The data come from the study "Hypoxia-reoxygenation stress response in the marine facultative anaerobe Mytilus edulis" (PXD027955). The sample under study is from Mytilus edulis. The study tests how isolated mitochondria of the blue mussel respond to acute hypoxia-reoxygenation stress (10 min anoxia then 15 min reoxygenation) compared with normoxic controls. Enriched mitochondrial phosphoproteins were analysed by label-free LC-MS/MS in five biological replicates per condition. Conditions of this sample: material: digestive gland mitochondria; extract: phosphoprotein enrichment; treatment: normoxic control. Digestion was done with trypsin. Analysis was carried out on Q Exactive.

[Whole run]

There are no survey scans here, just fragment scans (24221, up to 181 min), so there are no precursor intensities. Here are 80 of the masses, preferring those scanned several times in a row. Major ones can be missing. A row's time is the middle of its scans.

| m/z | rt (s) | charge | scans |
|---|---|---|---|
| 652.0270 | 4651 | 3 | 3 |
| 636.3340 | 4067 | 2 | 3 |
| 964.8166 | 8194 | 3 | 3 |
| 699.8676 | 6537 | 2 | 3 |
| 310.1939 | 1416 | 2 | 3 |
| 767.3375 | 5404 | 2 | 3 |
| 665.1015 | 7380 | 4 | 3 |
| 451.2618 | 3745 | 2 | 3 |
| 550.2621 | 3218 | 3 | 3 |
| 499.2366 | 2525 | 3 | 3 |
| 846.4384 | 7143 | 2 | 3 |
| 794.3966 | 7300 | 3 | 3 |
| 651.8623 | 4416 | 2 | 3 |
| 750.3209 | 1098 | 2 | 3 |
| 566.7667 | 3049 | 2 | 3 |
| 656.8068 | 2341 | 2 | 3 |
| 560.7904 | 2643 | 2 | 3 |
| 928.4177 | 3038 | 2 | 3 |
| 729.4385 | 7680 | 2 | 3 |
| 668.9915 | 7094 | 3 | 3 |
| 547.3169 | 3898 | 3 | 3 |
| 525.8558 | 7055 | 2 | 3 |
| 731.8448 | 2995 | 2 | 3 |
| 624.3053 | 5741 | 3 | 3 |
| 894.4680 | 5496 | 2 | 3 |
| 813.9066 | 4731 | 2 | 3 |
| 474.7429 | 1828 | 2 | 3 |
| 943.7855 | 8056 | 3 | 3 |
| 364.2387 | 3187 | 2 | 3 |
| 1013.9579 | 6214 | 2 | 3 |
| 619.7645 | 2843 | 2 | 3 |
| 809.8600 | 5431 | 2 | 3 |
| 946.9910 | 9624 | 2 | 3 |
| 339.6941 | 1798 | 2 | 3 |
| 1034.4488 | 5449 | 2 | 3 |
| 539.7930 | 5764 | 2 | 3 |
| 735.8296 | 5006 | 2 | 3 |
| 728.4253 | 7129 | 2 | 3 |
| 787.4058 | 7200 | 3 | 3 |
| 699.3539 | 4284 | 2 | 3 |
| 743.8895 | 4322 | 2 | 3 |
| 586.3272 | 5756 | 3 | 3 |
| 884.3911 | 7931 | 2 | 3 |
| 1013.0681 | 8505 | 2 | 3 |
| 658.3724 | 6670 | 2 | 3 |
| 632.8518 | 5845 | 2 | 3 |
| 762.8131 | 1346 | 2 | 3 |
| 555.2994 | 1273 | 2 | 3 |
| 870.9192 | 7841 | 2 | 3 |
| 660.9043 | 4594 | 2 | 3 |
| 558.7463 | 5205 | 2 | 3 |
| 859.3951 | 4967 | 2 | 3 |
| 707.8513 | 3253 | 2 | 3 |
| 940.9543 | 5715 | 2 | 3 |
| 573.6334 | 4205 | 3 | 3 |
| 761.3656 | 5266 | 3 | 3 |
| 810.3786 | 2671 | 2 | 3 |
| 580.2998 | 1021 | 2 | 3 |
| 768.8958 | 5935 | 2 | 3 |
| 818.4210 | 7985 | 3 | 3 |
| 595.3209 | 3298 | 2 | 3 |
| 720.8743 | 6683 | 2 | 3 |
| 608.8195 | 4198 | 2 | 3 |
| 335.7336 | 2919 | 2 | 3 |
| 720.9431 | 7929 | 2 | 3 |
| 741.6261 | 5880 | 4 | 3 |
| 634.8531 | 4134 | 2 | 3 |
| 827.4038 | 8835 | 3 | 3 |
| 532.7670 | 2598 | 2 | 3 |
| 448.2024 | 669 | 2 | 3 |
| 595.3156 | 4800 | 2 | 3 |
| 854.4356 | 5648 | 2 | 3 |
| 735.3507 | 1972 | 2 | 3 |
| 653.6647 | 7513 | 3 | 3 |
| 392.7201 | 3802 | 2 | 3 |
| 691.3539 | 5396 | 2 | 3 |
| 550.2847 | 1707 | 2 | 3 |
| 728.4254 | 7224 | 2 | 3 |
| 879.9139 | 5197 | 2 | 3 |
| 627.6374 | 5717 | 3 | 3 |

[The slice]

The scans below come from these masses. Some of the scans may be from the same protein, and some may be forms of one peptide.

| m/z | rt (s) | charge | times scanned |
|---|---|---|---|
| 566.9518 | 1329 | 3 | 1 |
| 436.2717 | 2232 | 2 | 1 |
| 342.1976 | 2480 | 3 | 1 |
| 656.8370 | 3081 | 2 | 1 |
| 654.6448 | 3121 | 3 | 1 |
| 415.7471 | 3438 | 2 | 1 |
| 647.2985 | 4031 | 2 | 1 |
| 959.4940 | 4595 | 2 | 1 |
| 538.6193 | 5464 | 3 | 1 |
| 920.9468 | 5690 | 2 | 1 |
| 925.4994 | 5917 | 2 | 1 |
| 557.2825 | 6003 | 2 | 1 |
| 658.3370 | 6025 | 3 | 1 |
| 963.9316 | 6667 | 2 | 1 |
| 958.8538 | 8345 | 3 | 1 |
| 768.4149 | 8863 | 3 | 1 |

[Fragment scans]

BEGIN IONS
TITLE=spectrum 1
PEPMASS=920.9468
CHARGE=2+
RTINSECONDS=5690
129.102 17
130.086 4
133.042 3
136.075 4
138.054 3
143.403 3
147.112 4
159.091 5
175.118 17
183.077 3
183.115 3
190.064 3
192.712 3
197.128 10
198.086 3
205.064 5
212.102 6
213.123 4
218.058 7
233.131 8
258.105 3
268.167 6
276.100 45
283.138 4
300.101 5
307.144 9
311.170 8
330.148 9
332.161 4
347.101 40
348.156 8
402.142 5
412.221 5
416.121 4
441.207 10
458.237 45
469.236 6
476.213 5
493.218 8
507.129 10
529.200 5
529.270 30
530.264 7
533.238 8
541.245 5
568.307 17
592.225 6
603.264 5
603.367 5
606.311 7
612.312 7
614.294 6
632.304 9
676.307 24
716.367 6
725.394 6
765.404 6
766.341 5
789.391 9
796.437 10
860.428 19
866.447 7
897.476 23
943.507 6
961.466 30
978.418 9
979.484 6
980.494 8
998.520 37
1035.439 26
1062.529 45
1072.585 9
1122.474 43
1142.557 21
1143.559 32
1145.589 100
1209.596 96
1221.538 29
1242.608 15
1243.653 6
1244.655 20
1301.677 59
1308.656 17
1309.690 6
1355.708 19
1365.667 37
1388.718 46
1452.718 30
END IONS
Putative peptide: AGM(+15.99)LSGVFTTAIM(+15.99)APGER - firm, 99%
Source protein: SLC25A20_29 (MEDL_25541, A0A8S3RPJ2)
Peak assignments: y1 = 175.12, b3-64 = 212.10, b3 = 276.10, internal-M(+15.99)LS-18 = 330.15, internal-AIM(+15.99) = 332.16, internal-M(+15.99)LS = 348.16, b5-64 = 412.22, y4-17 = 441.21, y4 = 458.24, b6-64 = 469.24, b5 = 476.21, y5 = 529.27, b6 = 533.24, b7-64 = 568.31, y6-64 = 612.31, b7-18 = 614.29, b7 = 632.30, y6 = 676.31, y7-64 = 725.39, y7 = 789.39, y8 = 860.43, y9-64 = 897.48, y9 = 961.47, y10-64 = 998.52, y10 = 1062.53, y11-64 = 1145.59, y11 = 1209.60, y12-64 = 1244.66, y13-64 = 1301.68, y12 = 1308.66, y13 = 1365.67, y14-64 = 1388.72, y14 = 1452.72

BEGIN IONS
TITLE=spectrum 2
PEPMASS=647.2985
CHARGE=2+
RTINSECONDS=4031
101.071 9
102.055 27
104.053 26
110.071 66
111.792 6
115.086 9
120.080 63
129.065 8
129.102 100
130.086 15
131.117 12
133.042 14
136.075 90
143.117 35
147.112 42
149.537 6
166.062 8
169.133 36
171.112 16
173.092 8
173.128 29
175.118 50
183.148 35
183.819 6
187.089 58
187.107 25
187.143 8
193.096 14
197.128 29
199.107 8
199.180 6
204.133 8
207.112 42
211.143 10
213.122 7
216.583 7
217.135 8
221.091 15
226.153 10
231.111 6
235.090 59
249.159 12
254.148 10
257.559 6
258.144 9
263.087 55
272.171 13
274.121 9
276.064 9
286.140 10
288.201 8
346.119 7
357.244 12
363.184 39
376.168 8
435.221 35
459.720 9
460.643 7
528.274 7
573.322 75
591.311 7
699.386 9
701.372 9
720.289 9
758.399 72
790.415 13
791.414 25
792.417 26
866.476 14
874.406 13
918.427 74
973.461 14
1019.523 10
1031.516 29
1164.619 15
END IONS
Putative peptide: MMLC(+57.02)GGAPLSEK - good, 90%
Source protein: long-chain-fatty-acid--CoA ligase (MEDL_7214, A0A8S3Q9C2)
Peak assignments: Imm-E = 102.06, Imm-M = 104.05, y1-18 = 129.10, y1-17 = 130.09, Imm-C(cam) = 133.04, y1 = 147.11, a2 = 235.09, y2-18 = 258.14, b2 = 263.09, internal-C(+57.02)GGA = 346.12, y3 = 363.18, b3 = 376.17, y9(2+) = 459.72, y5 = 573.32, y7 = 701.37, y8 = 758.40, y9 = 918.43, y10 = 1031.52

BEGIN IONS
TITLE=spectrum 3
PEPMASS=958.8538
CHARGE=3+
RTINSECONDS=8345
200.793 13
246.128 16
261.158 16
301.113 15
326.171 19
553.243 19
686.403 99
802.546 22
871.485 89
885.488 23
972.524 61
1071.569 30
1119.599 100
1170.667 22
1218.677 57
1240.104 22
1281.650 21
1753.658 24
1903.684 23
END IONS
Putative peptide: VSPVKDFIAGGVGGVC(+57.02)LVFTGQPLDTIK - good, 90%
Source protein: SLC25A20_29 (MEDL_25541, A0A8S3RPJ2)
Peak assignments: internal-FI = 261.16, internal-PLD = 326.17, y6 = 686.40, y8 = 871.49, y9 = 972.52, b11 = 1071.57, y10 = 1119.60, b12 = 1170.67, y11 = 1218.68

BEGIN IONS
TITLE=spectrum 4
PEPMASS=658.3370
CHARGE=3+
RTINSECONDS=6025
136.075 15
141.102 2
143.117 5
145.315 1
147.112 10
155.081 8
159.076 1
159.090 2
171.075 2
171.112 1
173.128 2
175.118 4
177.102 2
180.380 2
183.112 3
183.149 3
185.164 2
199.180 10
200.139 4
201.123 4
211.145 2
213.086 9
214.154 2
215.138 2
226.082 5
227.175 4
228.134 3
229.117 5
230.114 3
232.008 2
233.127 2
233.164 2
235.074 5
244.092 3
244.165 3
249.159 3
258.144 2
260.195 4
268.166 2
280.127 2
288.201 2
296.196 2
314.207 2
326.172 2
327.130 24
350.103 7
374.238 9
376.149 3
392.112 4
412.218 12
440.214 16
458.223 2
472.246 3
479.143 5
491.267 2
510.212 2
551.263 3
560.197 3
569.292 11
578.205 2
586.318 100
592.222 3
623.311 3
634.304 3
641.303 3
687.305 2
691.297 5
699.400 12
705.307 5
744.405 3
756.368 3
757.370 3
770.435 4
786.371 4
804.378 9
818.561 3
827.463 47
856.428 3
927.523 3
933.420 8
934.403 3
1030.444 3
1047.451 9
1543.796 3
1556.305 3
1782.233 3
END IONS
Putative peptide: LLSM(+15.99)DEVENVGAIPDNLK - firm, 99%
Source protein: long-chain-fatty-acid--CoA ligase (MEDL_7214, A0A8S3Q9C2)
Peak assignments: y1 = 147.11, internal-LS-28 = 173.13, internal-LS-18 = 183.11, internal-IP-28 = 183.15, a2 = 199.18, internal-NL-28 = 200.14, internal-LS = 201.12, internal-IP = 211.15, internal-PD = 213.09, internal-EN-18 = 226.08, b2 = 227.18, internal-NL = 228.13, internal-EV = 229.12, internal-SM(+15.99) = 235.07, internal-EN = 244.09, y2 = 260.20, b3-18 = 296.20, b3 = 314.21, internal-IPD = 326.17, internal-PDN = 327.13, internal-SM(+15.99)D = 350.10, y3 = 374.24, internal-M(+15.99)DE = 392.11, internal-IPDN = 440.21, internal-SM(+15.99)DE = 479.14, y5-17 = 569.29, y5 = 586.32, b6-18 = 687.31, y6 = 699.40, b6 = 705.31, y7 = 770.44, b7-18 = 786.37, b7 = 804.38, y8 = 827.46, b8 = 933.42, b9-17 = 1030.44

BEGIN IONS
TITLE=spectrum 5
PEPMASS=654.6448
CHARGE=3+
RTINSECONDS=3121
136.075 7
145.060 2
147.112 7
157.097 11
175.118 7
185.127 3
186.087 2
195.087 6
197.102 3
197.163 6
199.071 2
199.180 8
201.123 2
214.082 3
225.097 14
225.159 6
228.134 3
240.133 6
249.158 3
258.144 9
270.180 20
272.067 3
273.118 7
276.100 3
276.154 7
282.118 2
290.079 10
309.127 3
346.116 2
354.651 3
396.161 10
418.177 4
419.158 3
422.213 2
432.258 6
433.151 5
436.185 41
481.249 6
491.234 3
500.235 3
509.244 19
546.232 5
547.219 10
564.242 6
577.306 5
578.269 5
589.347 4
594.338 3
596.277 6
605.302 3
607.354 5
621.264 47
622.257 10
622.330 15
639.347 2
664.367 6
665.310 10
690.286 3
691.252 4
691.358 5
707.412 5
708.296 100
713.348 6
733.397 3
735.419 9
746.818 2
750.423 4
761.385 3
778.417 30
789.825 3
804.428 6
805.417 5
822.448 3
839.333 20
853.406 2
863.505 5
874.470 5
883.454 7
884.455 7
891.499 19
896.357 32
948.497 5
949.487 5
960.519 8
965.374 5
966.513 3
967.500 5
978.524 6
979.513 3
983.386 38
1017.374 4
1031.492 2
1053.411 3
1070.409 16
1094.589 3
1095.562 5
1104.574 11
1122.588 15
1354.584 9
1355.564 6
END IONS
Putative peptide: GVLISHGNLSSGMSGQC(+57.02)EK isolated at M+1 - firm, 99%
Source protein: long-chain-fatty-acid--CoA ligase (MEDL_7214, A0A8S3Q9C2)
Peak assignments: internal-SG = 145.06, y1 = 147.11, b2 = 157.10, internal-GQ = 186.09, internal-HG = 195.09, internal-SH-28 = 197.10, internal-IS = 201.12, internal-SH = 225.10, internal-NL = 228.13, y2-18 = 258.14, b3 = 270.18, internal-C(+57.02)E-18 = 272.07, internal-SGQ = 273.12, internal-SGM = 276.10, y2 = 276.15, internal-SHG = 282.12, internal-C(+57.02)E = 290.08, internal-HGN = 309.13, internal-GQC(+57.02) = 346.12, y6(2+) = 354.65, internal-SHGN = 396.16, y3-18 = 418.18, y3-17 = 419.16, internal-HGNL = 422.21, internal-SGQC(+57.02) = 433.15, y3 = 436.19, y4-18 = 546.23, y4-17 = 547.22, y4 = 564.24, b6-18 = 589.35, b6 = 607.35, y5 = 621.26, y6-18 = 690.29, y6 = 708.30, a8 = 750.42, b8-17 = 761.39, b8 = 778.42, y15(2+) = 789.83, y7 = 839.33, a9 = 863.51, b9-17 = 874.47, b9 = 891.50, y8 = 896.36, b10-18 = 960.52, y9-18 = 965.37, b10 = 978.52, y9 = 983.39, y10 = 1070.41, a12 = 1094.59, b12-18 = 1104.57, b12 = 1122.59

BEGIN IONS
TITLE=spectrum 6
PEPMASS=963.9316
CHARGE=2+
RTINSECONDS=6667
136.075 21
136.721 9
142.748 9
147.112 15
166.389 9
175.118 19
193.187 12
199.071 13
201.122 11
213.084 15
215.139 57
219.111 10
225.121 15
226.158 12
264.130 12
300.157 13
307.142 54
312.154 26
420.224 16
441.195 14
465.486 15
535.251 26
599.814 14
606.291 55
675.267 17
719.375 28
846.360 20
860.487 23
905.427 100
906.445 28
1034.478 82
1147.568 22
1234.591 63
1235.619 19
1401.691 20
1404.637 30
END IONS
Putative peptide: ELSESM(+15.99)SLEGEIADLC(+57.02)K - good, 90%
Source protein: long-chain-fatty-acid--CoA ligase (MEDL_7214, A0A8S3Q9C2)
Peak assignments: y1 = 147.11, internal-LS = 201.12, a2 = 215.14, b2-18 = 225.12, y2 = 307.14, b3-18 = 312.15, y3 = 420.22, b4-18 = 441.20, y4 = 535.25, y5 = 606.29, b6-18 = 675.27, y6 = 719.38, y8 = 905.43, y9 = 1034.48, y10 = 1147.57, y11 = 1234.59

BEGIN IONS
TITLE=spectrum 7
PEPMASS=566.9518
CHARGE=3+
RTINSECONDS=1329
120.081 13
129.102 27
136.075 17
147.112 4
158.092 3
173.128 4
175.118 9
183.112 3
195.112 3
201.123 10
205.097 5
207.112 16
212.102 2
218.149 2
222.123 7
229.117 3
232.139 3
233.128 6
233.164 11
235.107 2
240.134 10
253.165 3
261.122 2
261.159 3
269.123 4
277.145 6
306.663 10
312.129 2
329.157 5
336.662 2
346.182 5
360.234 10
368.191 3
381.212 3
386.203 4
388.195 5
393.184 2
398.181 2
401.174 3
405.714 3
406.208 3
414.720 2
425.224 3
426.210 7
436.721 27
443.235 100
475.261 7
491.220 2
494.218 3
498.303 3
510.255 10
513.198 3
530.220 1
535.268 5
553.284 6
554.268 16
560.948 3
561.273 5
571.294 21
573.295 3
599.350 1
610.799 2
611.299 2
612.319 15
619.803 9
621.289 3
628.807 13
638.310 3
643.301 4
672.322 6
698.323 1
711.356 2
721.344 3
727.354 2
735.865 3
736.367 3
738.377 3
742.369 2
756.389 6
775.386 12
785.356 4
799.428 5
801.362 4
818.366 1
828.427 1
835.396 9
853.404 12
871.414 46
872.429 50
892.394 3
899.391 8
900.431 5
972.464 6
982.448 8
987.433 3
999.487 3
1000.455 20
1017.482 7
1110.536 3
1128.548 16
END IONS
Putative peptide: EVLREEDEKQPNGR - firm, 99%
Source protein: long-chain-fatty-acid--CoA ligase (MEDL_7214, A0A8S3Q9C2)
Peak assignments: y1-17 = 158.09, y1 = 175.12, a2 = 201.12, internal-PN = 212.10, y4(2+) = 222.12, b2 = 229.12, y2 = 232.14, internal-PNG = 269.12, y3-17 = 329.16, y3 = 346.18, internal-EKQ-18 = 368.19, internal-EKQ = 386.20, y7-18(2+) = 405.71, y7-17(2+) = 406.21, y7(2+) = 414.72, y4-18 = 425.22, y4-17 = 426.21, y4 = 443.24, b4 = 498.30, internal-REED = 530.22, y5-17 = 554.27, parent-18(3+) = 560.95, parent-17(3+) = 561.27, y5 = 571.29, b10-18(2+) = 619.80, b10(2+) = 628.81, y12-17(2+) = 727.35, y12(2+) = 735.87, y12(2+) isotope = 736.37, b6-18 = 738.38, b6 = 756.39, y7 = 828.43, b7-18 = 853.40, b7 = 871.41, a8 = 972.46, b8-18 = 982.45, b8 = 1000.46, b9-18 = 1110.54, b9 = 1128.55
Likely interfering peptide: AYNM(+15.99)QEYAK (2+), giving y1 = 147.11, y2 = 218.15, b2 = 235.11, y3 = 381.21, y4 = 510.26, y5 = 638.31, y7 = 899.39

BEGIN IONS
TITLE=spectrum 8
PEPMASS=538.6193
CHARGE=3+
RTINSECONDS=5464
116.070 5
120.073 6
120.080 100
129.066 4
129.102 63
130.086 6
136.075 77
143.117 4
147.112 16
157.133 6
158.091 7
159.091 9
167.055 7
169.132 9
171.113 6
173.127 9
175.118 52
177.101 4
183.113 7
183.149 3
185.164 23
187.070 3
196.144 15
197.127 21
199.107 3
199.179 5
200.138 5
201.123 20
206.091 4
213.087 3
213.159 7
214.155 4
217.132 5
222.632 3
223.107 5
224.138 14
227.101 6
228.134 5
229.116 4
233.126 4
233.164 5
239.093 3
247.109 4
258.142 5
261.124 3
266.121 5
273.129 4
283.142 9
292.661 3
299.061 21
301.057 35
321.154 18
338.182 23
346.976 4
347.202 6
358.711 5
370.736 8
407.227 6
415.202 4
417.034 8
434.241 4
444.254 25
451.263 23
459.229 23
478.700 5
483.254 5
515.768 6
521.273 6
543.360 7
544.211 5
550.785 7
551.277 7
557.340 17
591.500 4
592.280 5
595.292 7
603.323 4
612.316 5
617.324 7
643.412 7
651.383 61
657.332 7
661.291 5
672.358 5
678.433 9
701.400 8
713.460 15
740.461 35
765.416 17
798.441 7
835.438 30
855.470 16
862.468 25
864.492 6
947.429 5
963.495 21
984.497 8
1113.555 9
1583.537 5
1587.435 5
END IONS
Putative peptide: QLMKEEGFLSLYR - firm, 99%
Source protein: SLC25A20_29 (MEDL_25541, A0A8S3RPJ2)
Peak assignments: Imm-F = 120.08, Imm-Y = 136.08, y1-17 = 158.09, y1 = 175.12, a2 = 214.16, b2-18 = 224.14, y2-17 = 321.15, y2 = 338.18, y3-17 = 434.24, y3 = 451.26, y4-17 = 521.27, b5-18 = 612.32, y5 = 651.38, y6 = 798.44, y7 = 855.47, y9 = 1113.56

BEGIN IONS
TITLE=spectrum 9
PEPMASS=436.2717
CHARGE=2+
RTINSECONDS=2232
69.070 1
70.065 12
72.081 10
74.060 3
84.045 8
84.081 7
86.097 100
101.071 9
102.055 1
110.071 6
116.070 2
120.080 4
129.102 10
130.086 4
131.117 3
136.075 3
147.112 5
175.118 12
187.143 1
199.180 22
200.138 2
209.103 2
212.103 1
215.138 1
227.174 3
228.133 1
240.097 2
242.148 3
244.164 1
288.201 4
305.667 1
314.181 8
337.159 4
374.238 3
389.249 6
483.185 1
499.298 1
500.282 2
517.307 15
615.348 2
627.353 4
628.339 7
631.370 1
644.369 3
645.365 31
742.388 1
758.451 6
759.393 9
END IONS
Putative peptide: LLQQTLR - fair, 75%; LIQQTIR - speculative, 10%; ILQQTLR - speculative, 10%
These differ only by I and L, which have the same mass.
Source protein: Transmembrane protein 214 (MEDL_34575, A0A8S3SJX2)
Peak assignments (first sequence): Imm-T = 74.06, Imm-Q-17 = 84.05, Imm-L/I = 86.10, Imm-Q = 101.07, y1 = 175.12, internal-TL-28 = 187.14, a2 = 199.18, internal-TL = 215.14, b2 = 227.17, internal-LQ = 242.15, y2 = 288.20, y5-18(2+) = 314.18, y3 = 389.25, y4-18 = 499.30, y4-17 = 500.28, y4 = 517.31, y5-18 = 627.35, y5-17 = 628.34, y5 = 645.37, y6 = 758.45

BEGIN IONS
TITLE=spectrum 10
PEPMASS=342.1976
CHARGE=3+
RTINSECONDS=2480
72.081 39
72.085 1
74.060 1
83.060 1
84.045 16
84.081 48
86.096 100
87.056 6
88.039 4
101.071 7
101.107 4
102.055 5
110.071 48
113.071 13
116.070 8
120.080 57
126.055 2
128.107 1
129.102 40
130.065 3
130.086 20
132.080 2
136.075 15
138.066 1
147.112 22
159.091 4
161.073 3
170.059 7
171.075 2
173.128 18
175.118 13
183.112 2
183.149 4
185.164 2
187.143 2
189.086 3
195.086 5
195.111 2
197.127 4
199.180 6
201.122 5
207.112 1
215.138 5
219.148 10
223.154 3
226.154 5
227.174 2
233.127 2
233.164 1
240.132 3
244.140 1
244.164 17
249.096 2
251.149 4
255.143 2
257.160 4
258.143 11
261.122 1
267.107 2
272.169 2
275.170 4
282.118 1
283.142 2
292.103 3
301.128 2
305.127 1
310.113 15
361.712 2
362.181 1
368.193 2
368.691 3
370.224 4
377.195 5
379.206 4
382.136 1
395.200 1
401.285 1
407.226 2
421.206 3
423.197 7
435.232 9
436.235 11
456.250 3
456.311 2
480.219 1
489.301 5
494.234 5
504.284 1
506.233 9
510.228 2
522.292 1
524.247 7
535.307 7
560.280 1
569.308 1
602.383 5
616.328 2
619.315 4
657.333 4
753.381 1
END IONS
Putative peptide: LDGHLTLQK - firm, 99%
Source protein: SAM domain-containing protein (MEDL_2307, A0A8S3PUS3)
Peak assignments: y1(2+) = 74.06, Imm-Q-17 = 84.05, Imm-K-17 = 84.08, Imm-L/I = 86.10, Imm-D = 88.04, Imm-Q = 101.07, Imm-K = 101.11, Imm-H = 110.07, y1-18 = 129.10, y1-17 = 130.09, y1 = 147.11, a2 = 201.12, y2-18 = 257.16, a3 = 258.14, y2 = 275.17, internal-DGH = 310.11, y6-17(2+) = 361.71, y6(2+) = 370.22, a4 = 395.20, b4 = 423.20, y8(2+) = 456.25, y4 = 489.30, y5 = 602.38, b6-18 = 619.32

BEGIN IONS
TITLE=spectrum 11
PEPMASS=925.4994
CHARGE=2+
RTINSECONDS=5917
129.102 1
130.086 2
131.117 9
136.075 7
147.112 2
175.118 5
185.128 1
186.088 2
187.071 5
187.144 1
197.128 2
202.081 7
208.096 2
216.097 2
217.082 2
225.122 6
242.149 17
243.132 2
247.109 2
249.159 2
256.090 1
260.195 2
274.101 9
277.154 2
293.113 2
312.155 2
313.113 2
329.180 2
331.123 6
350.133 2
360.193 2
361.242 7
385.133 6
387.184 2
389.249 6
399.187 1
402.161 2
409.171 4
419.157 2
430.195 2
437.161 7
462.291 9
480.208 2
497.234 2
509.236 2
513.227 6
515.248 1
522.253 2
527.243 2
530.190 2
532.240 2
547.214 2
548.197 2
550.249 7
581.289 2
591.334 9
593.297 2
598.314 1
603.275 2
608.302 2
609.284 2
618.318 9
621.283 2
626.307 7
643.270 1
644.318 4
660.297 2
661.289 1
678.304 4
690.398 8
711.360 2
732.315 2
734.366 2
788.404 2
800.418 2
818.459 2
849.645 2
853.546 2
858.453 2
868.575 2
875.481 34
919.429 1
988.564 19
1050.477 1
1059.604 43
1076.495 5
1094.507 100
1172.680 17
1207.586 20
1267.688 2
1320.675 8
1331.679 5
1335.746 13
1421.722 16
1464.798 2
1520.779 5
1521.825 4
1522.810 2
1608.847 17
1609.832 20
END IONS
Putative peptide: LQSGEYIALGQVETTLK - firm, 99%
Source protein: long-chain-fatty-acid--CoA ligase (MEDL_7214, A0A8S3Q9C2)
Peak assignments: y1-18 = 129.10, y1-17 = 130.09, Imm-Y = 136.08, y1 = 147.11, b2-17 = 225.12, b2 = 242.15, internal-SGE-18 = 256.09, y2 = 260.20, internal-SGE = 274.10, b3-17 = 312.16, b3 = 329.18, internal-GEY = 350.13, y3 = 361.24, internal-QSGE = 402.16, y4 = 462.29, b5-18 = 497.23, b5 = 515.25, y5 = 591.33, b6-18 = 660.30, b6-17 = 661.29, b6 = 678.30, y6 = 690.40, y7 = 818.46, y8-17 = 858.45, y8 = 875.48, y9 = 988.56, y10 = 1059.60, y11 = 1172.68, y12 = 1335.75, y13 = 1464.80, y14 = 1521.83, y15 = 1608.85
Likely interfering peptide: NSEVTLIPTYDNDTLR (2+), giving y1 = 175.12, b2 = 202.08, b3 = 331.12, y3 = 389.25, b4 = 430.20, y5 = 618.32, y9 = 1094.51, y10 = 1207.59, y11 = 1320.68, y12 = 1421.72

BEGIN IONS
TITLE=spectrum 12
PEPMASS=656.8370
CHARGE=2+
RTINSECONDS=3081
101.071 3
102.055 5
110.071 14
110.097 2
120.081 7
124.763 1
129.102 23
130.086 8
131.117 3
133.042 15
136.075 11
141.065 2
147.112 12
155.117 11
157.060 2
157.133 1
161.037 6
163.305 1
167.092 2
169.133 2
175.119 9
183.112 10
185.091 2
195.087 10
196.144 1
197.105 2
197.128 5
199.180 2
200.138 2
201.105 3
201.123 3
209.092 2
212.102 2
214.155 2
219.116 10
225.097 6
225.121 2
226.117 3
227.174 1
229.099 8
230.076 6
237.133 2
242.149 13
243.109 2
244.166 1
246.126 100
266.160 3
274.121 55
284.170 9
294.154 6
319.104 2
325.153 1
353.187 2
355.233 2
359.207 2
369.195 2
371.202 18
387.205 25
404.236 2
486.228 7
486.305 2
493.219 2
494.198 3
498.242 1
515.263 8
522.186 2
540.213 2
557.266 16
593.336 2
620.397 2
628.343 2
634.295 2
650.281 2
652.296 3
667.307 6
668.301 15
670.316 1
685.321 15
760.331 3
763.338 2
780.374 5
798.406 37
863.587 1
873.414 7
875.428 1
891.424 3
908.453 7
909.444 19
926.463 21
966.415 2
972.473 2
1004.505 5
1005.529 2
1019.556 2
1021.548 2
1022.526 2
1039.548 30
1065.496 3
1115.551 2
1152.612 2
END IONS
Putative peptide: C(+57.02)LLQIQADSHK - firm, 99%
Source protein: SLC25A20_29 (MEDL_25541, A0A8S3RPJ2)
Peak assignments: Imm-Q = 101.07, Imm-H = 110.07, y1-18 = 129.10, y1-17 = 130.09, a1 = 133.04, y1 = 147.11, internal-LL-28 = 199.18, internal-LQ-28 = 214.16, internal-SH = 225.10, internal-LL = 227.17, internal-LQ = 242.15, a2 = 246.13, y2-18 = 266.16, b2 = 274.12, y2 = 284.17, internal-LLQ = 355.23, a3 = 359.21, b3-18 = 369.20, y3 = 371.20, b3 = 387.21, y4 = 486.23, b4 = 515.26, y5 = 557.27, b5 = 628.34, y6-18 = 667.31, y6-17 = 668.30, y6 = 685.32, y7 = 798.41, y8-18 = 908.45, y8-17 = 909.44, y8 = 926.46, y9-17 = 1022.53, y9 = 1039.55

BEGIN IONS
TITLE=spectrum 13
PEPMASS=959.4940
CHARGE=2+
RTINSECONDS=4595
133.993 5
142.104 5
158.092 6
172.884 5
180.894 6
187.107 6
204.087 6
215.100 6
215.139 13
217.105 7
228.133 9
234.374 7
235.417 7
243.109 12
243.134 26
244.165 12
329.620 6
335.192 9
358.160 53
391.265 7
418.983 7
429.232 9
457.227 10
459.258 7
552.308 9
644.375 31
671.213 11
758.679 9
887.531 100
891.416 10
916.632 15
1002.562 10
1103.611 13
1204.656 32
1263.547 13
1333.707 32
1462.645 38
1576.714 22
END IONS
Putative peptide: LEDVQETTDPLFTGKPK - firm, 99%
Source protein: Transmembrane protein 214 (MEDL_34575, A0A8S3SJX2)
Peak assignments: a2 = 215.14, internal-VQ = 228.13, b2 = 243.13, y2 = 244.17, b3 = 358.16, a4 = 429.23, b4 = 457.23, internal-PLFT = 459.26, y10(2+) = 552.31, internal-PLFTGK = 644.38, y8 = 887.53, y9 = 1002.56, y10 = 1103.61, y11 = 1204.66, y12 = 1333.71

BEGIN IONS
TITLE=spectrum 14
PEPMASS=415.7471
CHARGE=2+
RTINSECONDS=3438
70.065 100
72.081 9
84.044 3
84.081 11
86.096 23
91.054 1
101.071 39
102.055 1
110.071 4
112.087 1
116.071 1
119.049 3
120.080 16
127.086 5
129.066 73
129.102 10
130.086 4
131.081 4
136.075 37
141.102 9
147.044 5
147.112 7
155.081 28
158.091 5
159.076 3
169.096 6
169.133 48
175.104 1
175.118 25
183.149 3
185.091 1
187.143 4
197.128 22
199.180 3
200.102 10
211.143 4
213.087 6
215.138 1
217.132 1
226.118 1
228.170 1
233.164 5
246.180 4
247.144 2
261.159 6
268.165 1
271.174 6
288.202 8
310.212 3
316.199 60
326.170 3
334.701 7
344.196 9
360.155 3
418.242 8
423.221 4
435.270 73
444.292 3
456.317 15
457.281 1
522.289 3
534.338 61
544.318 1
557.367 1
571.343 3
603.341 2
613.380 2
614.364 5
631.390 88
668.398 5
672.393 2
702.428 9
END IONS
Putative peptide: GAAPVFLR - firm, 99%
Source protein: SLC25A20_29 (MEDL_25541, A0A8S3RPJ2)
Peak assignments: Imm-P = 70.07, Imm-V = 72.08, Imm-L/I = 86.10, a2 = 101.07, Imm-R-17 = 112.09, Imm-F = 120.08, b2 = 129.07, internal-AP-28 = 141.10, y1-17 = 158.09, internal-AP = 169.10, internal-PV-28 = 169.13, y1 = 175.12, internal-PV = 197.13, b3 = 200.10, internal-FL-28 = 233.16, internal-VF = 247.14, internal-FL = 261.16, internal-APV = 268.17, y2-17 = 271.17, y2 = 288.20, y5(2+) = 316.20, internal-PVF = 344.20, y3-17 = 418.24, y3 = 435.27, internal-PVFL = 457.28, y4 = 534.34, y5-17 = 614.36, y5 = 631.39, y6 = 702.43

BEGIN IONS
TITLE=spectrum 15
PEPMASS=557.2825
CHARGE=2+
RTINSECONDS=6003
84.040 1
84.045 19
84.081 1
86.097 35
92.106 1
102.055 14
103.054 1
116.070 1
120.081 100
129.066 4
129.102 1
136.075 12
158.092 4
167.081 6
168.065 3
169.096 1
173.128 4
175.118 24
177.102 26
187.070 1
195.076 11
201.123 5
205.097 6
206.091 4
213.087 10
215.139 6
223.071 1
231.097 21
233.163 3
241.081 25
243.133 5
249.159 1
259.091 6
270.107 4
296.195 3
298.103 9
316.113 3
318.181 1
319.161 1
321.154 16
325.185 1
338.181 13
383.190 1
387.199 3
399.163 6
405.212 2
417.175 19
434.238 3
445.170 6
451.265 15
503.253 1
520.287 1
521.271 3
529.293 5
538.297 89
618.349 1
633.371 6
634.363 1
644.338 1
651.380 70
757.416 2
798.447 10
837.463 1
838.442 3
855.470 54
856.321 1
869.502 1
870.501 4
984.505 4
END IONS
Relative to scan 8, the neutral mass is about 500.29 Da lighter. The peaks in common include scan 8's y1, y2, y3, y5, y6 and y7.
Putative peptide: EEGFLSLYR - firm, 99%
Source protein: SLC25A20_29 (MEDL_25541, A0A8S3RPJ2)
Peak assignments: Imm-E-18 = 84.05, Imm-L/I = 86.10, a1 = 102.06, Imm-F = 120.08, Imm-Y = 136.08, y1-17 = 158.09, internal-LS-28 = 173.13, y1 = 175.12, internal-GF-28 = 177.10, internal-EG = 187.07, internal-LS = 201.12, internal-GF = 205.10, a2 = 231.10, b2-18 = 241.08, b2 = 259.09, b3-18 = 298.10, b3 = 316.11, internal-GFL = 318.18, y2-17 = 321.15, y2 = 338.18, internal-GFLS = 405.21, y3-17 = 434.24, b4-18 = 445.17, y3 = 451.27, y4-18 = 520.29, y4-17 = 521.27, y4 = 538.30, y5-18 = 633.37, y5 = 651.38, y6 = 798.45, y7-18 = 837.46, y7-17 = 838.44, y7 = 855.47, y8 = 984.51

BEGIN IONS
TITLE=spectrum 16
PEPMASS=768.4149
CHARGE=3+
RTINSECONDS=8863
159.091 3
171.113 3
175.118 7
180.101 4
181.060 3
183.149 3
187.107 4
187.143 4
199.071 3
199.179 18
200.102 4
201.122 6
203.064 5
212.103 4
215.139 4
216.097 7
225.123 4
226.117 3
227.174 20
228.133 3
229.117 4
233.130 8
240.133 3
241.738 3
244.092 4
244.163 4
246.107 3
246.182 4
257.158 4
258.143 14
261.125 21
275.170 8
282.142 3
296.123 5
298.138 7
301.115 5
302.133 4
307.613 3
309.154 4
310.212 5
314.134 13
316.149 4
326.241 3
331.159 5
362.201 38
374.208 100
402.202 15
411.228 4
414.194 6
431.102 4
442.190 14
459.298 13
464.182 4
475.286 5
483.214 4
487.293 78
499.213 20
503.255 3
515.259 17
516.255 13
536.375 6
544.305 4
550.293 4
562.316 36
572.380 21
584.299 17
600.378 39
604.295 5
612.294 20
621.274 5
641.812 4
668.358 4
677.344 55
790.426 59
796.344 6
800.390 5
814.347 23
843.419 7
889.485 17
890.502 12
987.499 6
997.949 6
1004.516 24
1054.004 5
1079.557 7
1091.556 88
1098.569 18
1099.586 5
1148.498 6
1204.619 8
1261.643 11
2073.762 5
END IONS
Putative peptide: LLM(+15.99)LIPTDQGISDVLDSISQK isolated at M+1 - firm, 99%
Source protein: Ubiquitin carboxyl-terminal hydrolase 24 (MEDL_40921, A0A8S3TC36)
Peak assignments: internal-GI = 171.11, a2 = 199.18, internal-IS = 201.12, internal-SD = 203.06, internal-SQ = 216.10, b2 = 227.17, internal-LD = 229.12, internal-LM(+15.99)-28 = 233.13, internal-DQ = 244.09, y2-18 = 257.16, y2-17 = 258.14, internal-LM(+15.99) = 261.13, y2 = 275.17, internal-PTD-18 = 296.12, internal-ISD-18 = 298.14, internal-DQG = 301.12, internal-SDV = 302.13, b3-64 = 310.21, internal-PTD = 314.13, internal-ISD = 316.15, y3 = 362.20, b3 = 374.21, internal-DQGI = 414.19, internal-PTDQ = 442.19, a4 = 459.30, y4 = 475.29, b4 = 487.29, internal-PTDQG = 499.21, b5-64 = 536.38, y5-18 = 544.31, y5 = 562.32, a5 = 572.38, b5 = 600.38, internal-PTDQGI = 612.29, y6 = 677.34, y7 = 790.43, y16-17(2+) = 843.42, y8 = 889.49, y9-17 = 987.50, y9 = 1004.52, y10 = 1091.56, b10 = 1098.57, y11 = 1204.62, y12 = 1261.64

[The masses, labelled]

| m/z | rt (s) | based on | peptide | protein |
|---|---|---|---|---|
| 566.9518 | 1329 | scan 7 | EVLREEDEKQPNGR | long-chain-fatty-acid--CoA ligase (A0A8S3Q9C2) |
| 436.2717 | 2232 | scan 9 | LLQQTLR (I or L uncertain) | Transmembrane protein 214 (A0A8S3SJX2) |
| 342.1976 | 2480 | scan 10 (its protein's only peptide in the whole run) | LDGHLTLQK | SAM domain-containing protein (A0A8S3PUS3) (rests on one peptide) |
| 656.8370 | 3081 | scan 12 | C(+57.02)LLQIQADSHK | SLC25A20_29 (A0A8S3RPJ2) |
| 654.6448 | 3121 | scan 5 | GVLISHGNLSSGMSGQC(+57.02)EK isolated at M+1 | long-chain-fatty-acid--CoA ligase (A0A8S3Q9C2) |
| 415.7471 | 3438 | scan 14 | GAAPVFLR | SLC25A20_29 (A0A8S3RPJ2) |
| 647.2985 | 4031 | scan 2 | MMLC(+57.02)GGAPLSEK | long-chain-fatty-acid--CoA ligase (A0A8S3Q9C2) |
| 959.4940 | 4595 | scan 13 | LEDVQETTDPLFTGKPK | Transmembrane protein 214 (A0A8S3SJX2) |
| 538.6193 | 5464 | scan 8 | QLMKEEGFLSLYR | SLC25A20_29 (A0A8S3RPJ2) |
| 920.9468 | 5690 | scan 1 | AGM(+15.99)LSGVFTTAIM(+15.99)APGER | SLC25A20_29 (A0A8S3RPJ2) |
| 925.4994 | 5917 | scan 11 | LQSGEYIALGQVETTLK | long-chain-fatty-acid--CoA ligase (A0A8S3Q9C2) |
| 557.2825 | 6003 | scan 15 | EEGFLSLYR | SLC25A20_29 (A0A8S3RPJ2) |
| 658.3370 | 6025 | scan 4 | LLSM(+15.99)DEVENVGAIPDNLK | long-chain-fatty-acid--CoA ligase (A0A8S3Q9C2) |
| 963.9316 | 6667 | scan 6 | ELSESM(+15.99)SLEGEIADLC(+57.02)K | long-chain-fatty-acid--CoA ligase (A0A8S3Q9C2) |
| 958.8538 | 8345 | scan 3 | VSPVKDFIAGGVGGVC(+57.02)LVFTGQPLDTIK | SLC25A20_29 (A0A8S3RPJ2) |
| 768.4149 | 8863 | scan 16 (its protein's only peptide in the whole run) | LLM(+15.99)LIPTDQGISDVLDSISQK isolated at M+1 | Ubiquitin carboxyl-terminal hydrolase 24 (A0A8S3TC36) (rests on one peptide) |

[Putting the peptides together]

- Scans 1, 3, 8, 12, 14 and 15: 6 peptides of SLC25A20_29 (MEDL_25541, A0A8S3RPJ2). These scans cover residues 5-32, 113-130, 133-143 and 252-272 of its 298 residues.
- Scans 2, 4, 5, 6, 7 and 11: 6 peptides of long-chain-fatty-acid--CoA ligase (MEDL_7214, A0A8S3Q9C2). These scans cover residues 96-109, 241-258, 284-302, 435-446, 573-589 and 621-637 of its 706 residues.
- Scans 9 and 13: 2 peptides of Transmembrane protein 214 (MEDL_34575, A0A8S3SJX2). These scans cover residues 146-162 and 427-433 of its 678 residues.